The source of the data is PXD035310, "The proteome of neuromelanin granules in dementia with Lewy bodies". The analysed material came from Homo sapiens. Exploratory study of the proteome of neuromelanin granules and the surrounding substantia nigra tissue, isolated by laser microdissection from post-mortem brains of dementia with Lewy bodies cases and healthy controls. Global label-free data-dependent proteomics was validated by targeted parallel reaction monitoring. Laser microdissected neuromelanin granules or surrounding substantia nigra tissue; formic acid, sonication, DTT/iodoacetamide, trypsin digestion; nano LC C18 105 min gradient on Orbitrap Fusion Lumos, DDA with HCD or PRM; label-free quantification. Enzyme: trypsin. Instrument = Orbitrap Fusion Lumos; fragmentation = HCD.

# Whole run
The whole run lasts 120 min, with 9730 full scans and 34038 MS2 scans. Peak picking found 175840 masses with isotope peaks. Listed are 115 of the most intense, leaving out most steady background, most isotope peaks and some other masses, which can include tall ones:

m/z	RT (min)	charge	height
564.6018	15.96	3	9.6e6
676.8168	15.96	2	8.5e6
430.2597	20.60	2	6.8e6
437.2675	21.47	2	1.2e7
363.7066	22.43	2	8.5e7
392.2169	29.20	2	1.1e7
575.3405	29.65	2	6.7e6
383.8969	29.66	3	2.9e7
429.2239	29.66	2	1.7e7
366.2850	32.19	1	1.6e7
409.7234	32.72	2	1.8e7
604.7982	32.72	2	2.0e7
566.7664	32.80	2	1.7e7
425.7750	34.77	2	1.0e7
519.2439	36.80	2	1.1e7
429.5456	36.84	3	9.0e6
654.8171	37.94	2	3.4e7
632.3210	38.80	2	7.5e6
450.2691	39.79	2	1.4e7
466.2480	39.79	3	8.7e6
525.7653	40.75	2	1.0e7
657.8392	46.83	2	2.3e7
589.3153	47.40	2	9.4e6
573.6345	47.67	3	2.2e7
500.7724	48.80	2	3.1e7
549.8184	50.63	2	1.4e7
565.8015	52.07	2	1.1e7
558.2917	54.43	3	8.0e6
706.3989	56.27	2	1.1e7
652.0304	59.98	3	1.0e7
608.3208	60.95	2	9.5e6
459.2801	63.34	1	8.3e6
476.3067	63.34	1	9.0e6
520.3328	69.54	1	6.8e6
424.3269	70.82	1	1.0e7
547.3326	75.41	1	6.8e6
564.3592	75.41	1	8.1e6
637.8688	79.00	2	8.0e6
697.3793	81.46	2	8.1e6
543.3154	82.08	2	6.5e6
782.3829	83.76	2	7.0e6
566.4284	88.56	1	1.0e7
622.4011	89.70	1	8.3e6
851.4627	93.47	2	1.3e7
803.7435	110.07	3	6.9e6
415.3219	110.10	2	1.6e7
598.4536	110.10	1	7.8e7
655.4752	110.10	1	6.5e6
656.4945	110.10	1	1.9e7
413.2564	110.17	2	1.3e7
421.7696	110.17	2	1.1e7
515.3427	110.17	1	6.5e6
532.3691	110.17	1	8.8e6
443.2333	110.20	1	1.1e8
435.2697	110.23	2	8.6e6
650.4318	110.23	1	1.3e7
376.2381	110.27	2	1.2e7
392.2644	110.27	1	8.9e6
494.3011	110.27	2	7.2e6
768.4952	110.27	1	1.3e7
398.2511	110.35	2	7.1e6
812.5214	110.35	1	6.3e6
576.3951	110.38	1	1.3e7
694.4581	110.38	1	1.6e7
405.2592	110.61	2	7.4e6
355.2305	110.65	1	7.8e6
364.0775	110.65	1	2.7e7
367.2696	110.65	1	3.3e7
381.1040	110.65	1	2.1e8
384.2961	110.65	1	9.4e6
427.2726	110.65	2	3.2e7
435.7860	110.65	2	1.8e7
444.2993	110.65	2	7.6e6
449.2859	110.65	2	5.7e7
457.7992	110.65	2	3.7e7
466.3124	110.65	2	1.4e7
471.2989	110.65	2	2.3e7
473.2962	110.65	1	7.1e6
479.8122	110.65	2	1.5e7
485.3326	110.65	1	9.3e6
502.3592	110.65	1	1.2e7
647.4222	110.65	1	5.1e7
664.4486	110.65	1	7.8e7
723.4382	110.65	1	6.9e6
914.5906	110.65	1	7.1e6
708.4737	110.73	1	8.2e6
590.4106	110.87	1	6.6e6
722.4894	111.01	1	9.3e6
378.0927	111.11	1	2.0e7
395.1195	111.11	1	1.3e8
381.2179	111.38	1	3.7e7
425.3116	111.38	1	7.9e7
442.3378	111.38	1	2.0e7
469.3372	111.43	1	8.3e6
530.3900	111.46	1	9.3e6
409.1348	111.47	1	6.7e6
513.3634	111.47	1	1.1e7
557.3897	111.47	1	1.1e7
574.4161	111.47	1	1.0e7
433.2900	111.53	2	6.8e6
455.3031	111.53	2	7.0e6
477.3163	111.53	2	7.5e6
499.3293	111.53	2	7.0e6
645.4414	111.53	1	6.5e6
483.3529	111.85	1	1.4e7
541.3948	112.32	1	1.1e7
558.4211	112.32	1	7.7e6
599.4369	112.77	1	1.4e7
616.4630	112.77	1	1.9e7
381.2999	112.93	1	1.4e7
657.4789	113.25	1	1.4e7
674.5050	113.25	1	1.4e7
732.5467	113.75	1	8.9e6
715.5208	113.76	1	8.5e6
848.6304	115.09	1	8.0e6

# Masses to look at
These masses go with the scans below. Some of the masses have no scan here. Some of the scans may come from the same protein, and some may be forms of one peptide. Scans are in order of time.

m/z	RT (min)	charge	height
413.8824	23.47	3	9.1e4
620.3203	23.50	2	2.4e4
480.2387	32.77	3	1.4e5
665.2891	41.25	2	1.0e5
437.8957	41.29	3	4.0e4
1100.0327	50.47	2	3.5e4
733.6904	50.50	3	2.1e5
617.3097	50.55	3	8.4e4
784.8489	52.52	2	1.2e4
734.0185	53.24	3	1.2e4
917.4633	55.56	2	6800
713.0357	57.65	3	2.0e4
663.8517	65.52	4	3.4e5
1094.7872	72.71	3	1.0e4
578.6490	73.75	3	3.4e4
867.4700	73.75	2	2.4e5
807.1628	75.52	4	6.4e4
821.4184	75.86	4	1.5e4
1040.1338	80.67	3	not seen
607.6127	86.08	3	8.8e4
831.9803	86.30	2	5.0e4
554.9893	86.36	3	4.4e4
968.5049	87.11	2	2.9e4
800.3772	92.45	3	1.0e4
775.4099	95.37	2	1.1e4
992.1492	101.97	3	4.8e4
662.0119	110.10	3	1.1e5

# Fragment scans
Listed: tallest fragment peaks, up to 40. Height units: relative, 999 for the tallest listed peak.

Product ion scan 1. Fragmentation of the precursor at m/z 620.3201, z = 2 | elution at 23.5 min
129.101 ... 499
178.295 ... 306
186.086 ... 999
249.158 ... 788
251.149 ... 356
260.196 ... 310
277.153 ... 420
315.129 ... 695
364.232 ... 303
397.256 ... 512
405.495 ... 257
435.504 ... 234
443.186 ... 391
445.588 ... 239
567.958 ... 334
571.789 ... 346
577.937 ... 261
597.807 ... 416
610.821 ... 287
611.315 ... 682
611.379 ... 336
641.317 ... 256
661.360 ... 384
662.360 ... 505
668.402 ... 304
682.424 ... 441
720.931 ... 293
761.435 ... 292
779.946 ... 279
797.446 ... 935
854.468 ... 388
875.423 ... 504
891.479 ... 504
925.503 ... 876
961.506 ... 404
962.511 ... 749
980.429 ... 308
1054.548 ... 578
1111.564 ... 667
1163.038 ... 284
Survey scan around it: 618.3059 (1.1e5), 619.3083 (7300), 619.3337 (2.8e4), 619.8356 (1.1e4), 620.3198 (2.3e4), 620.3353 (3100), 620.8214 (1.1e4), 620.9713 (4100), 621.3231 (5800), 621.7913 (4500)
Best match: [+57.0215]-AGEQDATIHLK
Match confidence: high
Annotation: b2 at 186.086, y7 at 797.446, y8 at 925.503, b3 at 315.129, p-H2O 2+ at 611.315, y10 at 1111.564, y9 at 1054.548, y3 at 397.256, y1-H2O at 129.101, y6 at 682.424, b4 at 443.186, internal IH at 251.149, y5 at 611.379, y2 at 260.196, b9 at 980.429, internal IHL at 364.232

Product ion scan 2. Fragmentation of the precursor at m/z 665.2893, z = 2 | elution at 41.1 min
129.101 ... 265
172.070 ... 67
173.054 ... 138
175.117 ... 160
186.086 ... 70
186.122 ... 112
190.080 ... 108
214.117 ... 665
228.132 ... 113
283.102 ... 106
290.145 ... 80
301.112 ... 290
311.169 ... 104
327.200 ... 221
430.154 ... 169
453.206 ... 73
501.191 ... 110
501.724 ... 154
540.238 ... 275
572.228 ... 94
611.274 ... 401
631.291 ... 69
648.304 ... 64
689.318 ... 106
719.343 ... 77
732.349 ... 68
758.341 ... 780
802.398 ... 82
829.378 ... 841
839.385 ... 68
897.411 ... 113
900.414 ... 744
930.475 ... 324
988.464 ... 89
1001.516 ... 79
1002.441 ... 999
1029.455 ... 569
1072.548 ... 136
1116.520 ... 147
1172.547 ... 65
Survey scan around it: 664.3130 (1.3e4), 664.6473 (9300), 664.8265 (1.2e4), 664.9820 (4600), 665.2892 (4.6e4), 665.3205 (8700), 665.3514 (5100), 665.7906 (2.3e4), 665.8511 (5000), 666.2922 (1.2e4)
Best match: DGQEAAFASYDR
Match confidence: very high
Annotation: y7 at 829.378, y6 at 758.341, y8 at 900.414, y9 at 1029.455, y5 at 611.274, b3 at 301.112, y4 at 540.238, b4 at 430.154, y1 at 175.117, b2 at 173.054, b5 at 501.191, b3-H2O at 283.102, b6 at 572.228, y2 at 290.145, y3 at 453.206, internal GQ at 186.086
Probably mixed in: NVQDAIADAEQR (2+, m/z 665.32): b2 at 214.117, y6 at 689.318, y7 at 802.398, y9 at 988.464, y10 at 1116.520

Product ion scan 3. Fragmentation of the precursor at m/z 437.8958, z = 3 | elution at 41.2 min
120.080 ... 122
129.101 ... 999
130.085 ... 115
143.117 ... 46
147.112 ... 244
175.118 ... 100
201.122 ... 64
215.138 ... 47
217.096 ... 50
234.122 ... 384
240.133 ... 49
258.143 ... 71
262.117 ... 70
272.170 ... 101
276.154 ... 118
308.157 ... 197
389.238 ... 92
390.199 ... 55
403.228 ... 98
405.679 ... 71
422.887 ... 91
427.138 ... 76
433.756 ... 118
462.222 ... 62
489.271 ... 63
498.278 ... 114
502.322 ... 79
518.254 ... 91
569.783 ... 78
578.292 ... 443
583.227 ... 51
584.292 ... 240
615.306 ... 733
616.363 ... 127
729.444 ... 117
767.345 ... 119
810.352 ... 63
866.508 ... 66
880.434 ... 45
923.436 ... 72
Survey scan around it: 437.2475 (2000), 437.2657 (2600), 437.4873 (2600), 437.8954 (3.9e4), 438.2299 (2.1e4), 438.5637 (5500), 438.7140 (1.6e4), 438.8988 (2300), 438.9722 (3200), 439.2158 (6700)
Best match: [+57.0215]-VC[+57.0215]EHLNLLEK
Match confidence: moderate
Annotation: a1 at 129.101, y9 2+ at 578.292, y1 at 147.112, y5 at 616.363, y2 at 276.154, y7 2+ at 433.756, y6 at 729.444, y1-NH3 at 130.085, y8 2+ at 498.278, y3 at 389.238, y4 at 502.322, y9-NH3 2+ at 569.783, internal C[+57.0215]EH at 427.138, b7 at 923.436, y2-H2O at 258.143, b6 2+ at 405.679, y7 at 866.508, b6 at 810.352, y8-H2O 2+ at 489.271, b7 2+ at 462.222, b4 at 583.227

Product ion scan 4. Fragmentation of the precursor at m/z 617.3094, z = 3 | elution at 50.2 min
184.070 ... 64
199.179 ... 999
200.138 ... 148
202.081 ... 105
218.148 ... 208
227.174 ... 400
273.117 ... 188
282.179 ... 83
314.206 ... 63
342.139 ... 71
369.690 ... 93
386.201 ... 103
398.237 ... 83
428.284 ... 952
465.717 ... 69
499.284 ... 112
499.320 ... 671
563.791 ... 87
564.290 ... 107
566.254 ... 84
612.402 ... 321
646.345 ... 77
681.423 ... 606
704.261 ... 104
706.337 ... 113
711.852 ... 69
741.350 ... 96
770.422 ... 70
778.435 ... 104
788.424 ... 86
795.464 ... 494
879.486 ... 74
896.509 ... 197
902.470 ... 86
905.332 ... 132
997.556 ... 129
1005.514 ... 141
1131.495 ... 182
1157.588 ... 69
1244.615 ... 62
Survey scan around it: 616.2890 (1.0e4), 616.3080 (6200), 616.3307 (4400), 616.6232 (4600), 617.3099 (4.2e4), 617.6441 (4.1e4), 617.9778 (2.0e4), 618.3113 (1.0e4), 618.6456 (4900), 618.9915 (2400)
Best match: unknown

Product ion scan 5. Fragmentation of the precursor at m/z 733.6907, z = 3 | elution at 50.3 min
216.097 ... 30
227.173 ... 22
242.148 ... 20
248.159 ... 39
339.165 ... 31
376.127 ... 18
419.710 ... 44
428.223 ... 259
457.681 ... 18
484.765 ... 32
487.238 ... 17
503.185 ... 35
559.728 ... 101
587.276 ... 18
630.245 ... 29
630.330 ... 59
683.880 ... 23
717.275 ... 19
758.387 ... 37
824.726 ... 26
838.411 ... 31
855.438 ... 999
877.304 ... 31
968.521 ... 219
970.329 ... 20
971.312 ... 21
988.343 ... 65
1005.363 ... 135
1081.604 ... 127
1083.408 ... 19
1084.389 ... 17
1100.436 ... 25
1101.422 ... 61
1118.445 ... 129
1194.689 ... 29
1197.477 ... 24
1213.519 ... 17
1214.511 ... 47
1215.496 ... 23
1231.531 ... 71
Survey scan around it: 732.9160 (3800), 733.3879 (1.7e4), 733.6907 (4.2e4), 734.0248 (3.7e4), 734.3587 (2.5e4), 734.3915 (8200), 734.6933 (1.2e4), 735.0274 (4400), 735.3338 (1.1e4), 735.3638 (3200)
Best match: NTNDANSC[+57.0215]QIIIPQNQVNR
Match confidence: very high
Annotation: y7 at 855.438, y7 2+ at 428.223, y8 at 968.521, b9 at 1005.363, b10 at 1118.445, y9 at 1081.604, b11 at 1231.531, b9-NH3 at 988.343, b10-NH3 at 1101.422, y5 at 630.330, b11-NH3 at 1214.511, y7-NH3 2+ at 419.710, y6 at 758.387, y8 2+ at 484.765, b8 at 877.304, y7-NH3 at 838.411, b2 at 216.097, b6 at 630.245, y10 at 1194.689, b10-H2O at 1100.436, internal II at 227.173, internal QI at 242.148, b7 at 717.275, internal SC[+57.0215]Q at 376.127, b11-H2O at 1213.519

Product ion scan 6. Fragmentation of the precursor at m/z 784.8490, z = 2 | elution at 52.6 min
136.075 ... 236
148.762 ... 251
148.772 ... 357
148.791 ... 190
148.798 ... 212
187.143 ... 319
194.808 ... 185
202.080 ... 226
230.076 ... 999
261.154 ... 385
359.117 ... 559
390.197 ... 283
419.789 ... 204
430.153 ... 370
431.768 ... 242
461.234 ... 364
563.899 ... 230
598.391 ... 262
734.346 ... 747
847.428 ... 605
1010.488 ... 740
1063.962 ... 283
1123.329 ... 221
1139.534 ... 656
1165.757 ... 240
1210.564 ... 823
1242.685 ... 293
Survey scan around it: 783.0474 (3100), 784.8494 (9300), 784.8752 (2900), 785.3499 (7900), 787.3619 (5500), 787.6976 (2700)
Best match: NDEAEYIC[+57.0215]IAENK
Match confidence: very high
Annotation: b2 at 230.076, y10 at 1210.564, y6 at 734.346, y8 at 1010.488, y9 at 1139.534, y7 at 847.428, b3 at 359.117, y2 at 261.154, b4 at 430.153, y4 at 461.234, y3 at 390.197, imm(Y) at 136.075, a2 at 202.080

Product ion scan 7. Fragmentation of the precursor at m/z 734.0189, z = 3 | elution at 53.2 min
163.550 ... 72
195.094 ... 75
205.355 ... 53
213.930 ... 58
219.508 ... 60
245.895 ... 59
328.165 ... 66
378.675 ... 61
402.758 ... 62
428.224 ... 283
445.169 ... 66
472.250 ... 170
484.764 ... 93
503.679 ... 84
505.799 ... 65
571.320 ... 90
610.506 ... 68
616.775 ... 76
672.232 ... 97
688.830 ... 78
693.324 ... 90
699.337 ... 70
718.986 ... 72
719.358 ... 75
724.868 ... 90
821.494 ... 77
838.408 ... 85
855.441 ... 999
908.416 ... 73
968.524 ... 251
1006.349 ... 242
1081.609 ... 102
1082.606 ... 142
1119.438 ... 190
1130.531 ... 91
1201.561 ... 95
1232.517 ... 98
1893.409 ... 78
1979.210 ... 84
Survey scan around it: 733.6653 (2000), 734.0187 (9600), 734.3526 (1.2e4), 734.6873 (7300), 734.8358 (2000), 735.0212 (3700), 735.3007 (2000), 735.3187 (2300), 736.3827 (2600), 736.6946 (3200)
Against scan 5, this peptide measures about 0.98 Da heavier. Shared peaks include scan 5's y7, y7 2+, y8, y8 2+ and y9. Shifted by that mass: that scan's b9 to 1006.349, b10 to 1119.438, b11 to 1232.517.
Best match: NTNDAN[+0.9840]SC[+57.0215]QIIIPQNQVNR
Match confidence: low
Alternative assignments: NTNDANSC[+57.0215]Q[+0.9840]IIIPQNQVNR, very low; N[+0.9840]TNDANSC[+57.0215]QIIIPQNQVNR, very low; NTN[+0.9840]DANSC[+57.0215]QIIIPQNQVNR, very low
Annotation (first sequence): y7 at 855.441, y7 2+ at 428.224, y8 at 968.524, b9 at 1006.349, b10 at 1119.438, y9 at 1081.609, b11 at 1232.517, y8 2+ at 484.764, y7-NH3 at 838.408, b4 at 445.169

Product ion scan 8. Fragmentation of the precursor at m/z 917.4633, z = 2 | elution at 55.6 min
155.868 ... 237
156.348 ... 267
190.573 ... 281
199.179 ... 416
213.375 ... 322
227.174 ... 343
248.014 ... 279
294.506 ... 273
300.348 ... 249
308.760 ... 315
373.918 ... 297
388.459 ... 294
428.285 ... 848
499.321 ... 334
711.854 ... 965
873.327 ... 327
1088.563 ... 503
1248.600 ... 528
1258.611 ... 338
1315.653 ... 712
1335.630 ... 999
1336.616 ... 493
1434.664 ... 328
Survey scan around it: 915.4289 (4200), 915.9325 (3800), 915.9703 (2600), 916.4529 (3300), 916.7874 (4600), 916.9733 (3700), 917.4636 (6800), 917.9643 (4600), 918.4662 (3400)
Best match: IISNASC[+57.0215]TTNC[+57.0215]LAPLAK
Match confidence: high
Annotation: y12 at 1335.630, y4 at 428.285, y11 at 1248.600, y10 at 1088.563, a2 at 199.179, b2 at 227.174, y5 at 499.321

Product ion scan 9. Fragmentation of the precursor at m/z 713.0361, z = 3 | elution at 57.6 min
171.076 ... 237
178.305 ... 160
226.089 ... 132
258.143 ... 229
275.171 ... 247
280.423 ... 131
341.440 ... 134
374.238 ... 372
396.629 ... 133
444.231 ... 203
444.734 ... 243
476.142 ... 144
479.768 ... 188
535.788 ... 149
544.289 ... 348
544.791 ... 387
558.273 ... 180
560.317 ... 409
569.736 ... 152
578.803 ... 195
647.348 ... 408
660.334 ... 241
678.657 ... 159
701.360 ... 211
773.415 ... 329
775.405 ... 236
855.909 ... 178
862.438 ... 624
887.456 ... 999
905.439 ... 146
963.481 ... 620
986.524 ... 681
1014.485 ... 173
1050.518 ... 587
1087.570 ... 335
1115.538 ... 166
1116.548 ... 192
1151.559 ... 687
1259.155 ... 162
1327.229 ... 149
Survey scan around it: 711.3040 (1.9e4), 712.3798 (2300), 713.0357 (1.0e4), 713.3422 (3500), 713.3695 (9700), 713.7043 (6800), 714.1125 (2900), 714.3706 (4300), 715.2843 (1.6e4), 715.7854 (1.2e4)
Best match: [+57.0215]-KPTEFIGGVTSTSQSWVQK
Match confidence: low
Alternative assignments: K[+57.0215]PTEFIGGVTSTSQSWVQK, very low; KPTE[+57.0215]FIGGVTSTSQSWVQK, very low
Annotation (first sequence): b8 at 887.456, y10 at 1151.559, b9 at 986.524, y7 at 862.438, y8 at 963.481, y9 at 1050.518, y4 at 560.317, y5 at 647.348, b10 2+ iso1 at 544.791, y3 at 374.238, b10 2+ at 544.289, b10 at 1087.570, b6 at 773.415, y2 at 275.171, b5 at 660.334, y6 at 775.405, y2-NH3 at 258.143, b8 2+ at 444.231, b11-H2O 2+ at 578.803

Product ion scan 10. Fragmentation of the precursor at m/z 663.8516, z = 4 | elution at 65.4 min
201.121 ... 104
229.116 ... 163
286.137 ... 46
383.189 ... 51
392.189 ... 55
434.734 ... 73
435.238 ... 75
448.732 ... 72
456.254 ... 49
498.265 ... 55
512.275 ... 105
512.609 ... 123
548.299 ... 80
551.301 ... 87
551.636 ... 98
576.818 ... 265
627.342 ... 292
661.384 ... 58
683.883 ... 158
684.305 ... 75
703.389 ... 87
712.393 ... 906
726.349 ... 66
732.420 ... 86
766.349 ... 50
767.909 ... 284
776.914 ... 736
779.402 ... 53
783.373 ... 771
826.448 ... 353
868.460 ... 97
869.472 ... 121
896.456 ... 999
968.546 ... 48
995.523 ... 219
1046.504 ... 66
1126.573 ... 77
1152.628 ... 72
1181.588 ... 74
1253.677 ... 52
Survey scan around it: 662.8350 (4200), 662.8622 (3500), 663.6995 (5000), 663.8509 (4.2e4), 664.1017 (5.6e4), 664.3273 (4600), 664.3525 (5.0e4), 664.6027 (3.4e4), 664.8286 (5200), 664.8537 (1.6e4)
Best match: no reliable match

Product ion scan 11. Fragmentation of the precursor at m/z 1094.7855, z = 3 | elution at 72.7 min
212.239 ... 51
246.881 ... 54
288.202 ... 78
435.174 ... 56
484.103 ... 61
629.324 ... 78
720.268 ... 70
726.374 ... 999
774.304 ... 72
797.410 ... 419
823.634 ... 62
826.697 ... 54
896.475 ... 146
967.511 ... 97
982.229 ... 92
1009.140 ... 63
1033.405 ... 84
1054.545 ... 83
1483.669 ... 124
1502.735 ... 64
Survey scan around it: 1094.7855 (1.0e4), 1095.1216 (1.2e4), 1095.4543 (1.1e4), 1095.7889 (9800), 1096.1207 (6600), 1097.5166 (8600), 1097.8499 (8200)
Best match: GQC[+57.0215]EEGLC[+57.0215]VC[+57.0215]EEGYQGPDC[+57.0215]SAVAPPEDLR
Match confidence: high
Annotation: y6 at 726.374, y7 at 797.410, y8 at 896.475, y14 at 1483.669, y9 at 967.511, b9 at 1033.405, y10 at 1054.545, y5 at 629.324, y2 at 288.202, b7 at 774.304

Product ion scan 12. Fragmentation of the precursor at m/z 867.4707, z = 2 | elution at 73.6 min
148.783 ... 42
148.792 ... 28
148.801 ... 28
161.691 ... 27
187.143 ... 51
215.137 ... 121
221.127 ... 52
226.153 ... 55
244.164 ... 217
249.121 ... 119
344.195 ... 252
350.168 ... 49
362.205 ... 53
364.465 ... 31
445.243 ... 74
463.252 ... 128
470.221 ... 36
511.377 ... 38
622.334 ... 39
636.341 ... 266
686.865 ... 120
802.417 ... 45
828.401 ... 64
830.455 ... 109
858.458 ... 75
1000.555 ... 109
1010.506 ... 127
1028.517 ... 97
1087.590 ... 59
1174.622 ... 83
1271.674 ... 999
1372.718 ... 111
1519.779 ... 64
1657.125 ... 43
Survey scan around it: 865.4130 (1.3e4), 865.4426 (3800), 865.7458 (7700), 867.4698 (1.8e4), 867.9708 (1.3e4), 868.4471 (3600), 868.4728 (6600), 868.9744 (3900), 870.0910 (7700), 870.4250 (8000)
Best match: ITFTPSSGIASEVTVPK
Match confidence: very high
Annotation: y13 at 1271.674, y13 2+ at 636.341, b3-H2O at 344.195, y2 at 244.164, b4 at 463.252, b2 at 215.137, y14 2+ at 686.865, internal TF at 249.121, y14 at 1372.718, y8 at 830.455, y10 at 1000.555, y12 at 1174.622, p-H2O 2+ at 858.458, b4-H2O at 445.243, y15 at 1519.779, y11 at 1087.590, y2-H2O at 226.153, b3 at 362.205, internal TF-CO at 221.127, a2 at 187.143, internal TFT at 350.168

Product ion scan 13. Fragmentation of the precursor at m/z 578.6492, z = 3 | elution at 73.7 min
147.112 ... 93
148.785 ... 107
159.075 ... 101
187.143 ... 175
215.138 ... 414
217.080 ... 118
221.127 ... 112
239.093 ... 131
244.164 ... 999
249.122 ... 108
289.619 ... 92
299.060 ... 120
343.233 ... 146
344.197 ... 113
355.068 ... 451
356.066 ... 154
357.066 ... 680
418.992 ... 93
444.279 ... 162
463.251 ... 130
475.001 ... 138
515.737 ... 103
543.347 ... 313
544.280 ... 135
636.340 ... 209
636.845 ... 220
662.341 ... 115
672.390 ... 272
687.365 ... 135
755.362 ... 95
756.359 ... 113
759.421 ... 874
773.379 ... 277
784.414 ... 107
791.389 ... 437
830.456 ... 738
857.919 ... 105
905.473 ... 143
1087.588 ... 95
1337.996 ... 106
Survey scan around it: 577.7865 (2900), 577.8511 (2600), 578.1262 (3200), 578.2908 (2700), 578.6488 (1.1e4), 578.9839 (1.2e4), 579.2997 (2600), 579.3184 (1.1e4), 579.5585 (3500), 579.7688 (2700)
Same neutral mass as scan 12, in a different charge state and at about the same time. Recurring here: scan 12's b2, b4, y2, y8, y11 and y13 2+.
Best match: ITFTPSSGIASEVTVPK
Match confidence: very high
Annotation: y2 at 244.164, y7 at 759.421, y8 at 830.456, b8 at 791.389, b2 at 215.138, y5 at 543.347, b8-H2O at 773.379, y6 at 672.390, y13 2+ iso1 at 636.845, y13 2+ at 636.340, a2 at 187.143, y4 at 444.279, y3 at 343.233, b4 at 463.251, internal SE at 217.080, b3-H2O at 344.197, internal TF-CO at 221.127, internal TF at 249.122, internal AS at 159.075, y11 at 1087.588, y1 at 147.112

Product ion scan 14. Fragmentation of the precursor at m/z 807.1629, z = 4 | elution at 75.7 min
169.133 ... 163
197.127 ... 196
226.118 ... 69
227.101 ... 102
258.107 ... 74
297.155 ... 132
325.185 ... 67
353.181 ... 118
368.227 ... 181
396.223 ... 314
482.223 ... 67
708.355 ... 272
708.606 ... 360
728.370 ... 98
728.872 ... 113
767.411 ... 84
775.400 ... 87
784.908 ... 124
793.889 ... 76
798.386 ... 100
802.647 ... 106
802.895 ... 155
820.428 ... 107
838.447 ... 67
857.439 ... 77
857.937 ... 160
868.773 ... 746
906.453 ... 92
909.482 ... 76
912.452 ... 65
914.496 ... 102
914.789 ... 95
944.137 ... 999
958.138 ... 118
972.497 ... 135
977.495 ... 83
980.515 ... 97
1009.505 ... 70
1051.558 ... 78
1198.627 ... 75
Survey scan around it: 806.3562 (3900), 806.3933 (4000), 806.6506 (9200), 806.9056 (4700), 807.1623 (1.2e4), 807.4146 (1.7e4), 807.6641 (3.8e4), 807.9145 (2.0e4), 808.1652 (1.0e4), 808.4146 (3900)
Best match: AGAPVPEPPKEEQQQALEQFAAAAAHSTPVR
Match confidence: high
Annotation: y26 3+ at 944.137, y24 3+ at 868.773, b5 at 396.223, internal PV at 197.127, a5 at 368.227, internal PV-CO at 169.133, p-NH3 4+ at 802.895, b4 at 297.155, y15 2+ at 784.908, y14 2+ iso1 at 728.872, y16 2+ at 820.428, internal PE at 227.101, y14 2+ at 728.370, y10 at 980.515, y7 at 767.411, y11 at 1051.558, b15 2+ at 793.889, y9 at 909.482, y12 at 1198.627, internal EQ at 258.107, y28 3+ at 1009.505, internal GAP at 226.118, y8 at 838.447, internal GAPV at 325.185

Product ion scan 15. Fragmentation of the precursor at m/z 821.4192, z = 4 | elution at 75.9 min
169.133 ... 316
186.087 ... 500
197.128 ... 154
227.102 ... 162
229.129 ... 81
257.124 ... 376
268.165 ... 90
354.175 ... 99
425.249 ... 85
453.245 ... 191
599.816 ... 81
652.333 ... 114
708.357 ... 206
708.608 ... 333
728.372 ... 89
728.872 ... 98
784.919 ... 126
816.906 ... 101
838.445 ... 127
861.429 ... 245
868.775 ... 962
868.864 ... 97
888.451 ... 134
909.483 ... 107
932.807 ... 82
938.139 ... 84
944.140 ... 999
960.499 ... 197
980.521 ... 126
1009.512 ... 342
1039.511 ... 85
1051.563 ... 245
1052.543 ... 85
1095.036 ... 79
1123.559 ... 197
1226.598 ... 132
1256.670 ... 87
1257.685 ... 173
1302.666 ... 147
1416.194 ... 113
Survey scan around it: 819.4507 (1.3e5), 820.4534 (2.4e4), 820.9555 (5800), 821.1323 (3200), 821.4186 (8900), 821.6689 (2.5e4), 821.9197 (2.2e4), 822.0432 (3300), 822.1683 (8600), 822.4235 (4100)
Best match: [+57.0215]-AGAPVPEPPKEEQQQALEQFAAAAAHSTPVR
Match confidence: low
Annotation: y26 3+ at 944.140, y24 3+ at 868.775, b2 at 186.087, b3 at 257.124, y28 3+ at 1009.512, internal PV-CO at 169.133, y11 at 1051.563, b5 at 453.245, internal PE at 227.102, internal PV at 197.128, y24 2+ at 1302.666, y8 at 838.445, y10 at 980.521, y15 2+ at 784.919, y9 at 909.483, p-H2O 4+ at 816.906, b4 at 354.175, y14 2+ iso1 at 728.872, internal APV at 268.165, y14 2+ at 728.372, a5 at 425.249, y12 2+ at 599.816, a3 at 229.129

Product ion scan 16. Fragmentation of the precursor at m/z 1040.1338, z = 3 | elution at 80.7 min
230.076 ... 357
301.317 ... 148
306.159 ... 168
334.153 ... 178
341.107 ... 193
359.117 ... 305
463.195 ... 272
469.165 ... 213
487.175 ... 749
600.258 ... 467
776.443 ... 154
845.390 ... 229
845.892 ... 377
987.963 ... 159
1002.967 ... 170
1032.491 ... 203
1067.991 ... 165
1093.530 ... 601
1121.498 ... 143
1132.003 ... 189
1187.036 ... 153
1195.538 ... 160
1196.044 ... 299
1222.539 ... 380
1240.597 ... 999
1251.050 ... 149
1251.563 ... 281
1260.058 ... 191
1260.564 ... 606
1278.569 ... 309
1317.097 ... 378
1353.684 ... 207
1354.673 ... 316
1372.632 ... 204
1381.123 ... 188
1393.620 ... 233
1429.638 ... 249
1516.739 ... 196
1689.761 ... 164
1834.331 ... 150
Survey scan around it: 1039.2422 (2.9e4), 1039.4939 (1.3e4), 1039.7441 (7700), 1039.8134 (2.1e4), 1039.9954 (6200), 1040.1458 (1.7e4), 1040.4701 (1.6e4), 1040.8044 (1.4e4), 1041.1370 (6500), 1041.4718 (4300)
Best match: [+57.0215]-DGEQIEQEEDDEKYIFSDDSSQLTIK
Match confidence: very low
Annotation: y11 at 1240.597, b4 at 487.175, y10 at 1093.530, b5 at 600.258, b2 at 230.076, b3 at 359.117, y20 2+ iso1 at 1196.044, b4-H2O at 469.165, y12 at 1353.684, y13 at 1516.739, b3-H2O at 341.107, y21 2+ at 1260.058, y20 2+ at 1195.538, y7 at 776.443, y20-NH3 2+ at 1187.036, y21-H2O 2+ at 1251.050

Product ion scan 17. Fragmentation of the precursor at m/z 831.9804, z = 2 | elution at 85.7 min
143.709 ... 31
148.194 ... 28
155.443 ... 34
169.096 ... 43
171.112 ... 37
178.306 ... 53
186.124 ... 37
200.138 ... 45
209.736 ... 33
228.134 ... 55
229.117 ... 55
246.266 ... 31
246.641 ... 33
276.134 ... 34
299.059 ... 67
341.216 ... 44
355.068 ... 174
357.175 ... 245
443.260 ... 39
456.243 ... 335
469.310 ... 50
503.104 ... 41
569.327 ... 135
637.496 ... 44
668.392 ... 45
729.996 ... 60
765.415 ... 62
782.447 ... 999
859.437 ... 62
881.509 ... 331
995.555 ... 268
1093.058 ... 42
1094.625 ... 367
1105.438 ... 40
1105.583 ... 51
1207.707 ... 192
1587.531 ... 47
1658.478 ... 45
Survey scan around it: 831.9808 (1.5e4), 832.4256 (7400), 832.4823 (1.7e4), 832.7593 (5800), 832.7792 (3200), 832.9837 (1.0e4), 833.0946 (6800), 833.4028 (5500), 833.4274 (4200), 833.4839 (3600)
Best match: DIQVIVNVPPTIQAR
Match confidence: very high
Annotation: b7 at 782.447, y10 at 1094.625, b4 at 456.243, b8 at 881.509, y9 at 995.555, b3 at 357.175, y11 at 1207.707, b5 at 569.327, b7-NH3 at 765.415, internal QV at 228.134, b2 at 229.117, internal QV-CO at 200.138, b6 at 668.392, internal IQV at 341.216

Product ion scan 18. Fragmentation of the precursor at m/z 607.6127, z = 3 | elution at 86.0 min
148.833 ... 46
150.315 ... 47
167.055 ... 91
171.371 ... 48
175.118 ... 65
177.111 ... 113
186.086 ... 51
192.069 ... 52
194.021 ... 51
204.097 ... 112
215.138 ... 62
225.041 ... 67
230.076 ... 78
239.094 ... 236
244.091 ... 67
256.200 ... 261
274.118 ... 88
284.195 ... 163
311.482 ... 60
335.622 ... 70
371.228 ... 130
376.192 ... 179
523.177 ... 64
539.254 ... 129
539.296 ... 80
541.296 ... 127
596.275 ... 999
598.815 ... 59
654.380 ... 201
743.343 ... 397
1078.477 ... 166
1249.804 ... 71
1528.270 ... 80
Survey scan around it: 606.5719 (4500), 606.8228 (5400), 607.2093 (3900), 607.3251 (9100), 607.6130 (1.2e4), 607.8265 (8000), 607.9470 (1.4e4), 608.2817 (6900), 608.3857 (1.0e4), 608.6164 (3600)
Best match: [+57.0215]-LISWYDNEFGYSNR
Match confidence: moderate
Annotation: y5 at 596.275, y6 at 743.343, a2 at 256.200, y3 at 376.192, b8 at 1078.477, b2 at 284.195, b3 at 371.228, y4 at 539.254, internal SW at 274.118, b4-H2O at 539.296, internal DN at 230.076, internal NE at 244.091, y1 at 175.118

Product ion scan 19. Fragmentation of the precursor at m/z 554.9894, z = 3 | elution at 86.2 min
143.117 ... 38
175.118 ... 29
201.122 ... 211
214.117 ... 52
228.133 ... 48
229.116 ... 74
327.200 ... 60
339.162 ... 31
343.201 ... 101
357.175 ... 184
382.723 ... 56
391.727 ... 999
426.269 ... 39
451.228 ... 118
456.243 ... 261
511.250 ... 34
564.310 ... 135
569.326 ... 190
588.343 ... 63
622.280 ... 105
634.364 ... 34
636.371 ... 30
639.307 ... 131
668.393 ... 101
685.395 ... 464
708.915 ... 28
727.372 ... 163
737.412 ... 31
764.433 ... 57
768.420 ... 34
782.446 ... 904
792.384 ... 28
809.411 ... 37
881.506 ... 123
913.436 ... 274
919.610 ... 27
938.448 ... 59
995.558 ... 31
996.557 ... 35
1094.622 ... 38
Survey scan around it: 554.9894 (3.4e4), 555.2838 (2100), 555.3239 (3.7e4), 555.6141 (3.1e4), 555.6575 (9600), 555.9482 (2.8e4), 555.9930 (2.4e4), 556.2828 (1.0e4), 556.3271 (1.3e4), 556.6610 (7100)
Same neutral mass as scan 17, at another charge. The peaks in common include scan 17's b2, b3, b4, b5, b6, b8, y9 and y10.
Best match: DIQVIVNVPPTIQAR
Match confidence: very high
Annotation: y7 2+ at 391.727, y6 at 685.395, b4 at 456.243, a2 at 201.122, b5 at 569.326, b3 at 357.175, b8 at 881.506, b6 at 668.393, y6 2+ at 343.201, b2 at 229.116, y5 at 588.343, internal IVN at 327.200, b7-H2O at 764.433, y7-H2O 2+ at 382.723, internal VN at 214.117, internal QV at 228.133, internal VIVN at 426.269, y10 at 1094.622, y9 iso1 at 996.557, y9 at 995.558, b3-H2O at 339.162, y1 at 175.118, y13-H2O 2+ at 708.915

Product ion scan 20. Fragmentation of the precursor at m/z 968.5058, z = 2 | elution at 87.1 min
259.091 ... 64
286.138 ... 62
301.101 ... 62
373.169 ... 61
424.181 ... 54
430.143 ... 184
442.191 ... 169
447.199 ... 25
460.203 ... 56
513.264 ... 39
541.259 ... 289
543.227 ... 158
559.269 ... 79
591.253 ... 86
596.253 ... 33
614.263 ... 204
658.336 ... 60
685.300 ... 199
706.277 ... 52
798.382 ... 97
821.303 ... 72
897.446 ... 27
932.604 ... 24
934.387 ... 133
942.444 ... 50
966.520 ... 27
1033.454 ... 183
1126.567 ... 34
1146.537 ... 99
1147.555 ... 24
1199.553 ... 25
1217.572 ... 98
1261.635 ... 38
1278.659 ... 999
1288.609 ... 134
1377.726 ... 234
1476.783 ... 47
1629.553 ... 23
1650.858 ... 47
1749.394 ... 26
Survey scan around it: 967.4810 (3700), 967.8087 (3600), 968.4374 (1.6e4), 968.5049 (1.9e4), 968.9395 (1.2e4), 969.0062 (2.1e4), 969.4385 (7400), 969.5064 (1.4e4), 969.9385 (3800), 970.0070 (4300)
Best match: [+57.0215]-LDSSVVPNTVTEFTITR
Match confidence: very low
Annotation: y11 at 1278.659, b5-H2O at 541.259, y12 at 1377.726, b4-H2O at 442.191, b5 at 559.269, b2 at 286.138, b3 at 373.169, b6 at 658.336, b4 at 460.203, y15 at 1650.858, y13 at 1476.783, internal PNTVT at 513.264, y11-NH3 at 1261.635, y8 at 966.520

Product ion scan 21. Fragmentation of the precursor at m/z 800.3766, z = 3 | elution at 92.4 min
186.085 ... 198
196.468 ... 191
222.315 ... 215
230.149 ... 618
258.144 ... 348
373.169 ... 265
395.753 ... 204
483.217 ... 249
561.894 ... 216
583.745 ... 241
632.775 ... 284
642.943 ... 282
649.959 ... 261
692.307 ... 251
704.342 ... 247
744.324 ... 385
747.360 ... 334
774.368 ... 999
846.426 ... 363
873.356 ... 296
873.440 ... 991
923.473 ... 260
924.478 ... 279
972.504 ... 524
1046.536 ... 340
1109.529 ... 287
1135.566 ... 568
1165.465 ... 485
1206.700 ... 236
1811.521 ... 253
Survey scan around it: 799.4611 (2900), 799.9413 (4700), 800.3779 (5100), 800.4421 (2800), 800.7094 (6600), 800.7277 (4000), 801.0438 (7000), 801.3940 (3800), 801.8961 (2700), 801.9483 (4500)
Best match: [+57.0215]-SLDWNAEYEVYVVAENQQGK
Match confidence: very low
Annotation: y7 at 774.368, y8 at 873.440, a2 at 230.149, y10 at 1135.566, y9 at 972.504, b9 at 1165.465, b6 at 744.324, b2 at 258.144, b7 at 873.356, b3 at 373.169, internal NA at 186.085

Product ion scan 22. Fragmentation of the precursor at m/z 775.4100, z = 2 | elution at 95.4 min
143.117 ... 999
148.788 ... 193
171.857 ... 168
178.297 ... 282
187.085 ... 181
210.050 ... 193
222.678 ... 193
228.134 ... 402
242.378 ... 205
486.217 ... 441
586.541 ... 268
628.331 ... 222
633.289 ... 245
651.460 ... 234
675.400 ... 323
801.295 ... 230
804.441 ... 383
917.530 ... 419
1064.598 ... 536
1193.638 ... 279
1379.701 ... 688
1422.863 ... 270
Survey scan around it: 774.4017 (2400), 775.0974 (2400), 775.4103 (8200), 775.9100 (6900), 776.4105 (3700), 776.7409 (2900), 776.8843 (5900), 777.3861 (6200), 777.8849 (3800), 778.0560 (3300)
Best match: [+57.0215]-IGEEFLTDLSQLK
Match confidence: high
Annotation: a1 at 143.117, y12 at 1379.701, y9 at 1064.598, b4 at 486.217, y8 at 917.530, b2 at 228.134, y7 at 804.441, y10 at 1193.638, b5 at 633.289

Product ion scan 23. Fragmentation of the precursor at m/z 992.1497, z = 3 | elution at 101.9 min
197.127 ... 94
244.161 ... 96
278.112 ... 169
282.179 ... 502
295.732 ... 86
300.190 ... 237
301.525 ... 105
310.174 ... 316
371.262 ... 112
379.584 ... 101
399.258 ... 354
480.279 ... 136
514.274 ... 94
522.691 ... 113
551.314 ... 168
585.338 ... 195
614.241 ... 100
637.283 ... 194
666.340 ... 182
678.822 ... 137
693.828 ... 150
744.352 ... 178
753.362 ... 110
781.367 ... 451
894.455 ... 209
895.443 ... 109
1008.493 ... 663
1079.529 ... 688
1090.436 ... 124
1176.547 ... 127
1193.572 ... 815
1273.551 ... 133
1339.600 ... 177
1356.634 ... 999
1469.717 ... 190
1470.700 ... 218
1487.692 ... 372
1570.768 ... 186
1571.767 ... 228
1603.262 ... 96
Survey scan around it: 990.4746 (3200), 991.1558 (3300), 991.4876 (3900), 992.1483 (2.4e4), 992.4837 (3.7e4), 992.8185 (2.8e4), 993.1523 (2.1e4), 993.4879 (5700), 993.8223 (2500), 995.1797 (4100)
Best match: ISVVWNDDSSSTLTIYNANIDDAGIYK
Match confidence: very high
Annotation: y12 at 1356.634, y11 at 1193.572, y10 at 1079.529, y9 at 1008.493, b3-H2O at 282.179, y7 at 781.367, b14-H2O at 1487.692, b4 at 399.258, y2 at 310.174, b3 at 300.190, y14 iso1 at 1571.767, y8 at 894.455, b5 at 585.338, y13 at 1469.717, y14 at 1570.768, y6 at 666.340, y12-NH3 at 1339.600, internal YN at 278.112, y5 at 551.314, y12 2+ at 678.822, y4 at 480.279, b12-H2O at 1273.551, y11-NH3 at 1176.547, a4 at 371.262

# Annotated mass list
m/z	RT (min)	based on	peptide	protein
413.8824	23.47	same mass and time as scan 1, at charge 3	[+57.0215]-AGEQDATIHLK	NCAM1
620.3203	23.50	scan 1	[+57.0215]-AGEQDATIHLK	NCAM1
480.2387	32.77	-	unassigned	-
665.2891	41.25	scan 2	DGQEAAFASYDR	TNR
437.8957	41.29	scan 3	[+57.0215]-VC[+57.0215]EHLNLLEK (uncertain)	EPB41L3 (or a close relative), if the peptide is right
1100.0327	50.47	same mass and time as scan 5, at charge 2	NTNDANSC[+57.0215]QIIIPQNQVNR	GDI1 (or a close relative)
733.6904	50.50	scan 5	NTNDANSC[+57.0215]QIIIPQNQVNR	GDI1 (or a close relative)
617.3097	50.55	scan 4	unassigned	-
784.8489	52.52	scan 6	NDEAEYIC[+57.0215]IAENK	NCAM1
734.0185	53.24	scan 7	NTNDAN[+0.9840]SC[+57.0215]QIIIPQNQVNR (site uncertain)	GDI1 (or a close relative)
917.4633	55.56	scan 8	IISNASC[+57.0215]TTNC[+57.0215]LAPLAK	GAPDH
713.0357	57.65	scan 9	[+57.0215]-KPTEFIGGVTSTSQSWVQK (uncertain)	EPB41L3, if the peptide is right
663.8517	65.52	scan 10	unassigned	-
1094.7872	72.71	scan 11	GQC[+57.0215]EEGLC[+57.0215]VC[+57.0215]EEGYQGPDC[+57.0215]SAVAPPEDLR	TNR
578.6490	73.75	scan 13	ITFTPSSGIASEVTVPK	TNR
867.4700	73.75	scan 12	ITFTPSSGIASEVTVPK	TNR
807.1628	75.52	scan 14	AGAPVPEPPKEEQQQALEQFAAAAAHSTPVR	EPB41L3
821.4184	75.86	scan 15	[+57.0215]-AGAPVPEPPKEEQQQALEQFAAAAAHSTPVR (only a guess)	EPB41L3, if the peptide is right
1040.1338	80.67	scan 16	[+57.0215]-DGEQIEQEEDDEKYIFSDDSSQLTIK (only a guess)	NCAM1, if the peptide is right
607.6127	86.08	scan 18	[+57.0215]-LISWYDNEFGYSNR (uncertain)	GAPDH, if the peptide is right
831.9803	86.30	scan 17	DIQVIVNVPPTIQAR	NCAM1
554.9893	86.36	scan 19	DIQVIVNVPPTIQAR	NCAM1
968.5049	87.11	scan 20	[+57.0215]-LDSSVVPNTVTEFTITR (only a guess)	TNR, if the peptide is right
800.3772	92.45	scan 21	[+57.0215]-SLDWNAEYEVYVVAENQQGK (only a guess)	NCAM1, if the peptide is right
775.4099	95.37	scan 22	[+57.0215]-IGEEFLTDLSQLK	PYGB
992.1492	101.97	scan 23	ISVVWNDDSSSTLTIYNANIDDAGIYK	NCAM1
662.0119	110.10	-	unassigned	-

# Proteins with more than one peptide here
- Scans 1, 6, 17, 19 and 23: 4 peptides of Neural cell adhesion molecule 1 (NCAM1, P13591). These scans cover residues 69-95, 203-217 and 280-303 of its 858 residues. Scans 16 and 21 may belong here too.
- Scans 2, 11, 12 and 13: 3 peptides of Tenascin-R (TNR, Q92752). These scans cover residues 305-333, 718-734 and 1232-1243 of its 1358 residues. Scan 20 may belong here too.